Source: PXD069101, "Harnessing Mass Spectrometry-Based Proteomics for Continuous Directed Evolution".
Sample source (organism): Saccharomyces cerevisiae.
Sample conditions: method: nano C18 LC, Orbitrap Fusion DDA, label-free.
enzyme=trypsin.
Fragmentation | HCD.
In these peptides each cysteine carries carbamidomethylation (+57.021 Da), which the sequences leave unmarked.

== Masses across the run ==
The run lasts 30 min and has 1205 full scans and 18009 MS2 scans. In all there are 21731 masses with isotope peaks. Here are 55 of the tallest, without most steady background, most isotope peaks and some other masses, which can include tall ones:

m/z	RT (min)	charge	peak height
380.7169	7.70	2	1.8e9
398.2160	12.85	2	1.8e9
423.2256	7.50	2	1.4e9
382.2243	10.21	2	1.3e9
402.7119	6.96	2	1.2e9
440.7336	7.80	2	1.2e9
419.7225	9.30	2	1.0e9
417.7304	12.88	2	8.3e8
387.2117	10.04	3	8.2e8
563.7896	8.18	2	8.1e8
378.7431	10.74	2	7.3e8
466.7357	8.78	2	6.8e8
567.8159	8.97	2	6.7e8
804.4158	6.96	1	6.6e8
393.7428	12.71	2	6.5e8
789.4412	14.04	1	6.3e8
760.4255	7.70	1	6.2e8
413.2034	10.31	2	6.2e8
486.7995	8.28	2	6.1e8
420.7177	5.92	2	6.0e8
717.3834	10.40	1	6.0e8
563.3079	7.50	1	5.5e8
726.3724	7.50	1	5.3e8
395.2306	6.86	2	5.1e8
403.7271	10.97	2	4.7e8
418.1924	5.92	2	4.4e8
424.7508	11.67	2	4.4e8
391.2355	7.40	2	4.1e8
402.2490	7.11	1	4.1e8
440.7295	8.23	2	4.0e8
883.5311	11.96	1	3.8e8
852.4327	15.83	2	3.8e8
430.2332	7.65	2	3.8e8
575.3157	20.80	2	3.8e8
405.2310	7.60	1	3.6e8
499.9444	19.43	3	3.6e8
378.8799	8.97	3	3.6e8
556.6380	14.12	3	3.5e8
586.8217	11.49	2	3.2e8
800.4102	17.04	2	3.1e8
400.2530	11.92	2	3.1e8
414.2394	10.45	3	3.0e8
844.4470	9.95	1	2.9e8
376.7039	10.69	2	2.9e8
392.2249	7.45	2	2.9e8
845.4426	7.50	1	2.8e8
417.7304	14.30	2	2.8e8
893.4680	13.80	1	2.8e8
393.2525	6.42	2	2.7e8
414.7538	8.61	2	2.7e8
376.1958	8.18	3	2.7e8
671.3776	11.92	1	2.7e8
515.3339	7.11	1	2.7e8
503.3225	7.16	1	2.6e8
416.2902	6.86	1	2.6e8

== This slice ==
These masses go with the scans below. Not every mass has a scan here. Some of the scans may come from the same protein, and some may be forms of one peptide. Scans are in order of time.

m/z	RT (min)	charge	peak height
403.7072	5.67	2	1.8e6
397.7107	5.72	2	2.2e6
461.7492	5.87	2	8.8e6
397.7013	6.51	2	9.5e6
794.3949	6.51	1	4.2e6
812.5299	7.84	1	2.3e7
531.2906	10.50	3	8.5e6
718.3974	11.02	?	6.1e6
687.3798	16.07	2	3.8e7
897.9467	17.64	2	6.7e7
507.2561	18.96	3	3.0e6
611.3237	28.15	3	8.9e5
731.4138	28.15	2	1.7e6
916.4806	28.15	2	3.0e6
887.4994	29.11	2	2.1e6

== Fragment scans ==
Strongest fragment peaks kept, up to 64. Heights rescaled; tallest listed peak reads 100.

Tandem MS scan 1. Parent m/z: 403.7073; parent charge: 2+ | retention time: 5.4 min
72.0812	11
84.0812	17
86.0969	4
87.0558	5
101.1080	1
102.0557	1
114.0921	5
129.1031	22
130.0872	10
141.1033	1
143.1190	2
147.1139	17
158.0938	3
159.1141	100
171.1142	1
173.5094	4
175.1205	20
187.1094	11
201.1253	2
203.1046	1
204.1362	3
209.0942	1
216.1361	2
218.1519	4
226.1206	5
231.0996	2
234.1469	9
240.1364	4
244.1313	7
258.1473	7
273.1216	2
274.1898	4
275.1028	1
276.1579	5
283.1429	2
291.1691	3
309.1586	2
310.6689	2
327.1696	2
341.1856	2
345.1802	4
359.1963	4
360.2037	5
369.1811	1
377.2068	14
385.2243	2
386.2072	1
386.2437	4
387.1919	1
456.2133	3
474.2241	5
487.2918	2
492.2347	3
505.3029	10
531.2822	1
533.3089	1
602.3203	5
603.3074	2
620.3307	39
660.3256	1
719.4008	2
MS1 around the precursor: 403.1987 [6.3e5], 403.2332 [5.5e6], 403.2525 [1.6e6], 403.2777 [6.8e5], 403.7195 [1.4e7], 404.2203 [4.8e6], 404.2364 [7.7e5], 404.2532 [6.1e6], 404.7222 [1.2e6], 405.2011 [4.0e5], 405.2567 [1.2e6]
Rank 1: KEESSAR
Estimated probability: 25%
Close rivals: ETKDSAR [10%]
From: Protein TMA23 (TMA23, Q03525), if the peptide is right
Assignments for the leading candidate: [(84.0812, "immonium K-NH3"), (101.1080, "a1"), (102.0557, "immonium E"), (158.0938, "y1-NH3"), (175.1205, "y1"), (240.1364, "b2-H2O"), (258.1473, "b2"), (359.1963, "a3"), (369.1811, "b3-H2O"), (387.1919, "b3"), (456.2133, "b4-H2O"), (474.2241, "b4")]

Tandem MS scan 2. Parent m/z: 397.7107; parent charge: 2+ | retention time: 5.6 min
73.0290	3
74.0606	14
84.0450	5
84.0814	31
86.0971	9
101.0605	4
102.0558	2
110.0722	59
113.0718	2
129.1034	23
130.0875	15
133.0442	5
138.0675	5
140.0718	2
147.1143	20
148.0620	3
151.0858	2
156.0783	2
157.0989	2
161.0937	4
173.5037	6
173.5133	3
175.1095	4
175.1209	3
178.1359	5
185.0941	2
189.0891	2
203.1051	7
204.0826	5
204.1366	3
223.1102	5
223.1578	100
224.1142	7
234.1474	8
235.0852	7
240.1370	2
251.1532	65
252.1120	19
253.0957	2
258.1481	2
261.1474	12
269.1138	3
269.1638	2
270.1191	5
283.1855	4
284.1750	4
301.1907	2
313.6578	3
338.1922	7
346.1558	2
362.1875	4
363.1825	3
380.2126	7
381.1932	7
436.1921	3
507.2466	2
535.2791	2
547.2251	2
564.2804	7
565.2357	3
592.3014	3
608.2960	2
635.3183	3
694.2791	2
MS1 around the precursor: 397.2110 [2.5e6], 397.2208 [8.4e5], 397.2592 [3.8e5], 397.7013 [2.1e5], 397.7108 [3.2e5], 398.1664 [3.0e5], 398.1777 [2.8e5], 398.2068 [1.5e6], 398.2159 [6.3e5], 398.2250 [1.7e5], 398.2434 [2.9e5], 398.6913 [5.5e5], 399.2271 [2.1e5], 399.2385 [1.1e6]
Rank 1: KMEATSK
Estimated probability: 90%
From: Histidinol-phosphate aminotransferase (HIS5, P07172)
Assignments: [(74.0606, "immonium T"), (84.0450, "immonium E-H2O"), (84.0814, "immonium K-NH3"), (102.0558, "immonium E"), (129.1034, "y1-H2O"), (130.0875, "y1-NH3"), (147.1143, "y1"), (234.1474, "y2"), (535.2791, "y5")]

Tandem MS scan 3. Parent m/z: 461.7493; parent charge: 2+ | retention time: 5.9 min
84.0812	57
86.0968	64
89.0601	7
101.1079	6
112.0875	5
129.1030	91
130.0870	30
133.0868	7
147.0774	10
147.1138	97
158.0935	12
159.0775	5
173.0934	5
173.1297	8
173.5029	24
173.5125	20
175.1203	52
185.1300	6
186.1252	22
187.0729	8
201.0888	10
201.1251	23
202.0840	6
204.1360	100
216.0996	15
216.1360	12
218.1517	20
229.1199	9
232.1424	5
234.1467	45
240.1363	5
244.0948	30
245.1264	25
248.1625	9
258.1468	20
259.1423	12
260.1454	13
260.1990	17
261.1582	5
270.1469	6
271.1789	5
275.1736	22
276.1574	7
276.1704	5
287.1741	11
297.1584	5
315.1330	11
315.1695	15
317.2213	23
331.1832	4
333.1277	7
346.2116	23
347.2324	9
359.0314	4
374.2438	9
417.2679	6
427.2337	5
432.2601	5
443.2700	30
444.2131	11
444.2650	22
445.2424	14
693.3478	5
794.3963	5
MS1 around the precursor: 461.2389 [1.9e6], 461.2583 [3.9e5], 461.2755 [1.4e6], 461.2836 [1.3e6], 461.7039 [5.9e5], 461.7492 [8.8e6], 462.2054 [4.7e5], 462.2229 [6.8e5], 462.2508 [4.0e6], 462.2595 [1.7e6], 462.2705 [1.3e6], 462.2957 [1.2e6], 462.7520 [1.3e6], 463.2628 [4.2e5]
Rank 1: KTSTSVDGK
Estimated probability: 98%
From: Histone H2B.2 (HTB2, P02294)
Assignments: [(84.0812, "immonium K-NH3"), (101.1079, "a1"), (129.1030, "y1-H2O"), (130.0870, "y1-NH3"), (147.1138, "y1"), (186.1252, "y2-H2O"), (204.1360, "y2"), (693.3478, "y7"), (794.3963, "y8")]

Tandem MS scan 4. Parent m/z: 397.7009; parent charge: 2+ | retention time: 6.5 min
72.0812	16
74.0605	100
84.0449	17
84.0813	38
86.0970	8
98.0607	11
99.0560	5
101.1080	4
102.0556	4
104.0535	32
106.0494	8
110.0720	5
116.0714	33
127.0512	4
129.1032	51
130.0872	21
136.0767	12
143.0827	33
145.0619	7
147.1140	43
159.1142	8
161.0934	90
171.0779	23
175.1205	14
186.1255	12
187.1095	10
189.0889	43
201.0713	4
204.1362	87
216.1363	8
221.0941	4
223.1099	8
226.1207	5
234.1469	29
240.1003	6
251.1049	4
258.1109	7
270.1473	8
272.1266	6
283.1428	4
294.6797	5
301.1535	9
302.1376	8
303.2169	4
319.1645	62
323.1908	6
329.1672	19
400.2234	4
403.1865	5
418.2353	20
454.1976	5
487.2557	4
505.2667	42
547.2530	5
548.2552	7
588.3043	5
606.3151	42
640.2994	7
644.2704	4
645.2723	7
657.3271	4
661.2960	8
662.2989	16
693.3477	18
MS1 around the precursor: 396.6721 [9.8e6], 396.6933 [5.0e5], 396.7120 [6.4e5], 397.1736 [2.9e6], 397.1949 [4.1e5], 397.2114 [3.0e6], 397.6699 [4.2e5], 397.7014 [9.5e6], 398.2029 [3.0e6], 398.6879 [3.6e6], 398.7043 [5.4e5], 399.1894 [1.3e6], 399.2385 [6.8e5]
Relative to scan 3, the neutral mass is about 128.10 Da lighter. The peaks in common include that scan's y1, y2 and y7.
Rank 1: TSTSVDGK
Estimated probability: 99%
From: Histone H2B.2 (HTB2, P02294)
Assignments: [(72.0812, "immonium V"), (74.0605, "a1"), (84.0813, "immonium K-NH3"), (101.1080, "immonium K"), (129.1032, "y1-H2O"), (130.0872, "y1-NH3"), (147.1140, "y1"), (161.0934, "a2"), (171.0779, "b2-H2O"), (186.1255, "y2-H2O"), (187.1095, "y2-NH3"), (189.0889, "b2"), (204.1362, "y2"), (272.1266, "b3-H2O"), (301.1535, "y3-H2O"), (302.1376, "y3-NH3"), (319.1645, "y3"), (400.2234, "y4-H2O"), (403.1865, "int. TSVD"), (418.2353, "y4"), (487.2557, "y5-H2O"), (505.2667, "y5"), (588.3043, "y6-H2O"), (606.3151, "y6"), (693.3477, "y7")]

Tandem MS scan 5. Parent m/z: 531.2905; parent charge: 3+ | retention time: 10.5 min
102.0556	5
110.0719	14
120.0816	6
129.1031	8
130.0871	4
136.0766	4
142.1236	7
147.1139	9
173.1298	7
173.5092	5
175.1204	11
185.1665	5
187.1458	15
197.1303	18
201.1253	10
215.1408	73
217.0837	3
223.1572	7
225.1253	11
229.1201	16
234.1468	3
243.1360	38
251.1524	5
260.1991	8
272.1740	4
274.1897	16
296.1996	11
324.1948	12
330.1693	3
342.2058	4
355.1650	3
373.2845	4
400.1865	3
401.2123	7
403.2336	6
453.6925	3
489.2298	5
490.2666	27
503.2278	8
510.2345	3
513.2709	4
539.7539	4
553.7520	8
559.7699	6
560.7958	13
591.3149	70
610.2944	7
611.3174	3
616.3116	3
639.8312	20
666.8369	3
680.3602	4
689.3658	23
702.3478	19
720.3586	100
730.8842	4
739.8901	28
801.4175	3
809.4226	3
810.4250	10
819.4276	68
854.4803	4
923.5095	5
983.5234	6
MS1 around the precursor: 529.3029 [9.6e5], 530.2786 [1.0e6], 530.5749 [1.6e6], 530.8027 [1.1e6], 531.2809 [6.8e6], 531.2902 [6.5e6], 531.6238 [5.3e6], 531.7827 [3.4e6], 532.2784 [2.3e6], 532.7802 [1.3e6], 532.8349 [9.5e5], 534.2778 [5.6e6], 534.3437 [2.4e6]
Rank 1: ITVGTHEENTHLIK
Estimated probability: 99%
From: Histidinol-phosphate aminotransferase (HIS5, P07172)
Assignments: [(102.0556, "immonium E"), (110.0719, "immonium H"), (129.1031, "y1-H2O"), (130.0871, "y1-NH3"), (147.1139, "y1"), (173.1298, "int. TV-CO"), (187.1458, "y3 2+"), (197.1303, "b2-H2O"), (201.1253, "int. TV"), (215.1408, "b2"), (223.1572, "int. HL-CO"), (251.1524, "int. HL"), (260.1991, "y2"), (296.1996, "b3-H2O"), (373.2845, "y3"), (560.7958, "y9 2+"), (610.2944, "b11 2+"), (611.3174, "y10 2+"), (639.8312, "y11 2+"), (666.8369, "b12 2+"), (680.3602, "y12-H2O 2+"), (689.3658, "y12 2+"), (730.8842, "y13-H2O 2+"), (739.8901, "y13 2+"), (854.4803, "y7"), (983.5234, "y8")]

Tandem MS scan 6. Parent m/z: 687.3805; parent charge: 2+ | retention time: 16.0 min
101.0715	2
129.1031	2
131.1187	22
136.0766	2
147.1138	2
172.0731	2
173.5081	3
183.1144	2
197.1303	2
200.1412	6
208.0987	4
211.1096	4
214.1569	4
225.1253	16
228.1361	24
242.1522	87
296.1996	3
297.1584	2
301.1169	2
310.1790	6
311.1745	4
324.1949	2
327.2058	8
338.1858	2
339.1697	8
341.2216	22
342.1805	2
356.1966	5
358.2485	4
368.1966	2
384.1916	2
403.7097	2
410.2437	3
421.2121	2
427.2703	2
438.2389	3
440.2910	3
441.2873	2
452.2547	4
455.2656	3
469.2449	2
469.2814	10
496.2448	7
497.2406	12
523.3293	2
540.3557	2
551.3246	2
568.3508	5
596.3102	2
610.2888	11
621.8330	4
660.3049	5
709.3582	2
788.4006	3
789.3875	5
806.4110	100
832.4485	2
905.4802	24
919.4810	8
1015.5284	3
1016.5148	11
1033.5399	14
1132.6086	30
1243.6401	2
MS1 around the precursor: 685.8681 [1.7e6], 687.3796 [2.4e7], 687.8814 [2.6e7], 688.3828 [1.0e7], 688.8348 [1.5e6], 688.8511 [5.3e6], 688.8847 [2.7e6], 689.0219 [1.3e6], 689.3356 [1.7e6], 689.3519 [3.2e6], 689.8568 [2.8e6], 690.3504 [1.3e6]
Rank 1: LQVQVPVNGEYK
Estimated probability: 99%
From: ATP phosphoribosyltransferase (HIS1, P00498)
Assignments: [(101.0715, "immonium Q"), (129.1031, "y1-H2O"), (136.0766, "immonium Y"), (147.1138, "y1"), (172.0731, "int. NG"), (197.1303, "int. VP"), (200.1412, "int. QV-CO"), (214.1569, "a2"), (225.1253, "b2-NH3"), (228.1361, "int. QV"), (242.1522, "b2"), (296.1996, "int. VPV"), (301.1169, "int. NGE"), (310.1790, "y2"), (311.1745, "int. PVN"), (324.1949, "b3-NH3"), (327.2058, "int. VQV"), (341.2216, "b3"), (356.1966, "int. QVQ"), (368.1966, "int. PVNG"), (403.7097, "y7 2+"), (410.2437, "int. VPVN"), (421.2121, "y3-H2O"), (441.2873, "a4"), (452.2547, "b4-NH3"), (455.2656, "int. QVQV"), (469.2814, "b4"), (496.2448, "y4"), (497.2406, "int. PVNGE"), (540.3557, "a5"), (551.3246, "b5-NH3"), (568.3508, "b5"), (610.2888, "y5"), (621.8330, "y11-H2O 2+"), (660.3049, "int. PVNGEY"), (709.3582, "y6"), (788.4006, "y7-H2O"), (789.3875, "y7-NH3"), (806.4110, "y7"), (905.4802, "y8"), (1015.5284, "y9-H2O"), (1016.5148, "y9-NH3"), (1033.5399, "y9"), (1132.6086, "y10"), (1243.6401, "y11-NH3")]

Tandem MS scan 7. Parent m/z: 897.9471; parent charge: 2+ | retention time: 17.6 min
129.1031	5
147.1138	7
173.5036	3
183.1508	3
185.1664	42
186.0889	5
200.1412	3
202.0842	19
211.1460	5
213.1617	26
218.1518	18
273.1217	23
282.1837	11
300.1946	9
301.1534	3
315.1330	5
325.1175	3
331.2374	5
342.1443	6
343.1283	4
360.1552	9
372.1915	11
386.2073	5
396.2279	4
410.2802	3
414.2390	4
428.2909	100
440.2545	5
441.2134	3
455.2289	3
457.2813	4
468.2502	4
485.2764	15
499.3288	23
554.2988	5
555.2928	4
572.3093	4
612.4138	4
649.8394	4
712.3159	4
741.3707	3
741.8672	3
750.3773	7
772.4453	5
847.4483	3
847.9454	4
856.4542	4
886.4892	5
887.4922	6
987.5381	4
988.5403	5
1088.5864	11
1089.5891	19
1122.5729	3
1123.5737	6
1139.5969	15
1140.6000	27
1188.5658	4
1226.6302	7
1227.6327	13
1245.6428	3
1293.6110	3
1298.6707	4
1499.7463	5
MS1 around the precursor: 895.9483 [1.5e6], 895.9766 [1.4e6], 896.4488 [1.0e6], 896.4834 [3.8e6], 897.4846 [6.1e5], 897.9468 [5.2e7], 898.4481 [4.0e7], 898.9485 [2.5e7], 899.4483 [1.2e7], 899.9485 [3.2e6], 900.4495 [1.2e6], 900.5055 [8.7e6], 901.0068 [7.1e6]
Rank 1: none found

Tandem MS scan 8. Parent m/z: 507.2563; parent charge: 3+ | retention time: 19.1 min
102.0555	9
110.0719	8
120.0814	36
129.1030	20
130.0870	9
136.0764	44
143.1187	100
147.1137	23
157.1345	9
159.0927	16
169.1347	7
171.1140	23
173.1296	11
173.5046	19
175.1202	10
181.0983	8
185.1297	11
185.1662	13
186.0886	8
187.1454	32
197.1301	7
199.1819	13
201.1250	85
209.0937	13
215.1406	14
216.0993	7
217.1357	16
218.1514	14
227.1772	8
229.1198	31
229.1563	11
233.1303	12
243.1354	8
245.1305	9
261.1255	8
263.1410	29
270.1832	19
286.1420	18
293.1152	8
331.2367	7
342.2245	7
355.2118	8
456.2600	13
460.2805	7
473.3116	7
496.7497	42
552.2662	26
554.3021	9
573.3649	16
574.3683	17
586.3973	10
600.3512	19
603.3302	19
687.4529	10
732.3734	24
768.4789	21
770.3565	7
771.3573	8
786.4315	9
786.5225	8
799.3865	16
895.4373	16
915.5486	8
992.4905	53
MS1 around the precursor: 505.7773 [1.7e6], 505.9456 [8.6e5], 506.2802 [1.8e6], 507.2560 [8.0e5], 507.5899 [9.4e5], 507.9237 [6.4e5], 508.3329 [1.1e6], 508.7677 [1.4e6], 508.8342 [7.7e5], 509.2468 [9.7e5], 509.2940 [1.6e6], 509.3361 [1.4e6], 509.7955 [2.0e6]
Rank 1: GLDIEPYEFTHAK
Estimated probability: 99%
From: F-actin-capping protein subunit alpha (CAP1, P28495)
Assignments: [(102.0555, "immonium E"), (110.0719, "immonium H"), (120.0814, "immonium F"), (129.1030, "y1-H2O"), (130.0870, "y1-NH3"), (136.0764, "immonium Y"), (143.1187, "a2"), (147.1137, "y1"), (171.1140, "b2"), (201.1250, "y2-NH3"), (215.1406, "int. IE-CO"), (218.1514, "y2"), (229.1198, "int. LD"), (233.1303, "int. PY-CO"), (243.1354, "int. IE"), (261.1255, "int. PY"), (286.1420, "b3"), (293.1152, "int. YE"), (355.2118, "y3"), (456.2600, "y4"), (496.7497, "y8 2+"), (552.2662, "y9-H2O 2+"), (603.3302, "y5"), (732.3734, "y6"), (895.4373, "y7"), (992.4905, "y8")]

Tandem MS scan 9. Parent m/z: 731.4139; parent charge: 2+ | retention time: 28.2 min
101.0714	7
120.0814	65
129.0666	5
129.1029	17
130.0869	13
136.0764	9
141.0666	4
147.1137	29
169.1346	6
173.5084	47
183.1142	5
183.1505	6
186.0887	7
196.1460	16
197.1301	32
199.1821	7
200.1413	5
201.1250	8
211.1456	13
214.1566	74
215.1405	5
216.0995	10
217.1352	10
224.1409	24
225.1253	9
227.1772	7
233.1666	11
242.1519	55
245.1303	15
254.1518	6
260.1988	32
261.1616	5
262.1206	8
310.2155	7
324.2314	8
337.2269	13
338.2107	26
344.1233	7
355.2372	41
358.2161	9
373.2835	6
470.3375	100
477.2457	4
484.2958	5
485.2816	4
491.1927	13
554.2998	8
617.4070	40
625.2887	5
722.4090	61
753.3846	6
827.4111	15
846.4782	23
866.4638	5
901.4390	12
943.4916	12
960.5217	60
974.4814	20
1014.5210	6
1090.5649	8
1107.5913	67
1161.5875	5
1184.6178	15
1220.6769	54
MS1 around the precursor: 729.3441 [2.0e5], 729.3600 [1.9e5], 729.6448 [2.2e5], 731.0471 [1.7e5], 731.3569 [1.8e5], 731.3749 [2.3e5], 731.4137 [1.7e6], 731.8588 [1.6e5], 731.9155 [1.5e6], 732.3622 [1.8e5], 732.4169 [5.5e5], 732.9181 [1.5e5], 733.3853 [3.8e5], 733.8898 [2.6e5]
Rank 1: QLLFNNDFPLLK
Estimated probability: 99%
From: Exosome complex component RRP40 (RRP40, Q08285)
Assignments: [(101.0714, "a1"), (120.0814, "immonium F"), (129.1029, "y1-H2O"), (130.0869, "y1-NH3"), (147.1137, "y1"), (183.1505, "int. PL-CO"), (199.1821, "int. LL-CO"), (211.1456, "int. PL"), (214.1566, "a2"), (217.1352, "int. FP-CO"), (224.1409, "b2-H2O"), (225.1253, "b2-NH3"), (227.1772, "int. LL"), (233.1666, "int. LF-CO"), (242.1519, "b2"), (245.1303, "int. FP"), (260.1988, "y2"), (261.1616, "int. LF"), (262.1206, "int. FN"), (324.2314, "int. PLL"), (337.2269, "b3-H2O"), (338.2107, "b3-NH3"), (344.1233, "int. NND"), (355.2372, "b3"), (358.2161, "int. FPL"), (373.2835, "y3"), (470.3375, "y4"), (484.2958, "b4-H2O"), (485.2816, "b4-NH3"), (491.1927, "int. FNND"), (554.2998, "y9 2+"), (617.4070, "y5"), (722.4090, "precursor-H2O 2+"), (827.4111, "b7-H2O"), (846.4782, "y7"), (943.4916, "y8-NH3"), (960.5217, "y8"), (974.4814, "b8-H2O"), (1090.5649, "y9-NH3"), (1107.5913, "y9"), (1184.6178, "b10-H2O"), (1220.6769, "y10")]

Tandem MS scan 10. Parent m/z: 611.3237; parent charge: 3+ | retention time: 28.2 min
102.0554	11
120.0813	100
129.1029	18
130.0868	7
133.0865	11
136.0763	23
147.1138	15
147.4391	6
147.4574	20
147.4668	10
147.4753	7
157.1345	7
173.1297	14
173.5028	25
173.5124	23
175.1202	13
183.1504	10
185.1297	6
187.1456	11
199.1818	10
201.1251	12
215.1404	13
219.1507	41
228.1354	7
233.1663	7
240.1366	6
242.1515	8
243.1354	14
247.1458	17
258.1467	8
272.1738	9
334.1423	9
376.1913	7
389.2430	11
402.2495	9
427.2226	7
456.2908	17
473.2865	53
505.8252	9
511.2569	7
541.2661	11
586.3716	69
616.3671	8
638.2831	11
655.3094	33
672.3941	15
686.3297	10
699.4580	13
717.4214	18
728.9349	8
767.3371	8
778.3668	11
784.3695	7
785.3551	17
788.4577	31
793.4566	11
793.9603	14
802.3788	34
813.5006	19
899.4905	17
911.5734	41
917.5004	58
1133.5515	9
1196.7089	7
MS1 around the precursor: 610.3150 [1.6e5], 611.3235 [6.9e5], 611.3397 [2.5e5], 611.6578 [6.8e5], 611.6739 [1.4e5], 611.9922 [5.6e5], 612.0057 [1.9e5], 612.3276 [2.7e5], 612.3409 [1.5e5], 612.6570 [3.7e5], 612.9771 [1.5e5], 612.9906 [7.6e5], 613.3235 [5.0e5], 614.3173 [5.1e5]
Rank 1: NPTVENFIEATNLLEK
Estimated probability: 99%
From: Mitochondrial import receptor subunit TOM70 (TOM70, P07213)
Assignments: [(102.0554, "immonium E"), (120.0813, "immonium F"), (129.1029, "y1-H2O"), (130.0868, "y1-NH3"), (147.1138, "y1"), (258.1467, "y2-H2O"), (389.2430, "y3"), (427.2226, "int. PTVE"), (541.2661, "b5"), (616.3671, "y5"), (638.2831, "b6-NH3"), (655.3094, "b6"), (717.4214, "y6"), (784.3695, "b7-H2O"), (785.3551, "b7-NH3"), (788.4577, "y7"), (802.3788, "b7"), (899.4905, "y8-H2O"), (917.5004, "y8")]

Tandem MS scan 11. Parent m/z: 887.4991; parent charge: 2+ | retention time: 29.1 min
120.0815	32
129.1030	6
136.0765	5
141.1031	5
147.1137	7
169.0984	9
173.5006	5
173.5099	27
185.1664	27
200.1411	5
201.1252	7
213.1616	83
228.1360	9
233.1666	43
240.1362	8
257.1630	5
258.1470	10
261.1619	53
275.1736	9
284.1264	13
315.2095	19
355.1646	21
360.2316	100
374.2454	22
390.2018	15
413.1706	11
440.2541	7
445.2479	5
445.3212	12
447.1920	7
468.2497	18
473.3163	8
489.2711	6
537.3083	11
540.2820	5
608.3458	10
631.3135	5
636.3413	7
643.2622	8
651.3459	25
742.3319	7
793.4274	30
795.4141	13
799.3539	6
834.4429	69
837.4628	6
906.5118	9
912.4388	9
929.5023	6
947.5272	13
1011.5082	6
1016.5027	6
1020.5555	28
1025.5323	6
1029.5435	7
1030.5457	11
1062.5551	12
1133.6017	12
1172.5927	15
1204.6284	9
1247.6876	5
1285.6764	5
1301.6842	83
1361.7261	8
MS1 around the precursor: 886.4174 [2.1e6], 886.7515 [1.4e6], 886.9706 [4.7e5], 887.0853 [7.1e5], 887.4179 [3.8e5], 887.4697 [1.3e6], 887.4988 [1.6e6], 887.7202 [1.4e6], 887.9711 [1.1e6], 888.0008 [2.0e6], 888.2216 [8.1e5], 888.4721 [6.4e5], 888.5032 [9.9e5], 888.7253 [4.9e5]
Rank 1: LVFLPAADIPTFVGEGK
Estimated probability: 98%
From: ATP phosphoribosyltransferase (HIS1, P00498)
Assignments: [(120.0815, "immonium F"), (129.1030, "y1-H2O"), (141.1031, "int. PA-CO"), (147.1137, "y1"), (169.0984, "int. PA"), (185.1664, "a2"), (213.1616, "b2"), (233.1666, "int. FL-CO"), (240.1362, "int. PAA"), (261.1619, "int. FL"), (355.1646, "int. PAAD"), (360.2316, "b3"), (390.2018, "y4"), (445.2479, "int. PTFV"), (445.3212, "a4"), (468.2497, "int. PAADI"), (473.3163, "b4"), (489.2711, "y5"), (631.3135, "int. PTFVGE"), (636.3413, "y6"), (651.3459, "y13 2+"), (834.4429, "y8"), (947.5272, "y9"), (1062.5551, "y10"), (1133.6017, "y11"), (1204.6284, "y12"), (1301.6842, "y13")]

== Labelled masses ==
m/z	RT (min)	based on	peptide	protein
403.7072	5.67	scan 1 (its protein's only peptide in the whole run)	KEESSAR (only a guess)	TMA23, if the peptide is right (rests on one peptide)
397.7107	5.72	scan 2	KMEATSK	HIS5
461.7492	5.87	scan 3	KTSTSVDGK	HTB2
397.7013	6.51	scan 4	TSTSVDGK	HTB2
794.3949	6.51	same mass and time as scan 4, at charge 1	TSTSVDGK	HTB2
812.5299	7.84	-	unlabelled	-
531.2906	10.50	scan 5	ITVGTHEENTHLIK	HIS5
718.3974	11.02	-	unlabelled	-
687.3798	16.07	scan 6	LQVQVPVNGEYK	HIS1
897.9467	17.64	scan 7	unlabelled	-
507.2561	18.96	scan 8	GLDIEPYEFTHAK	CAP1
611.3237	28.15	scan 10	NPTVENFIEATNLLEK	TOM70
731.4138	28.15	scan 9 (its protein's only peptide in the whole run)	QLLFNNDFPLLK	RRP40 (rests on one peptide)
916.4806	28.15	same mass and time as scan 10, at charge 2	NPTVENFIEATNLLEK	TOM70
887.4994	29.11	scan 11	LVFLPAADIPTFVGEGK	HIS1

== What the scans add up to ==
- Scans 2 and 5: 2 peptides of Histidinol-phosphate aminotransferase (HIS5, P07172). These scans cover residues 280-286 and 360-373 of its 385 residues.
- Scans 3 and 4: 2 peptides of Histone H2B.2 (HTB2, P02294). These scans cover residues 23-31 of its 131 residues.
- Scans 6 and 11: 2 peptides of ATP phosphoribosyltransferase (HIS1, P00498). These scans cover residues 54-70 and 101-112 of its 297 residues.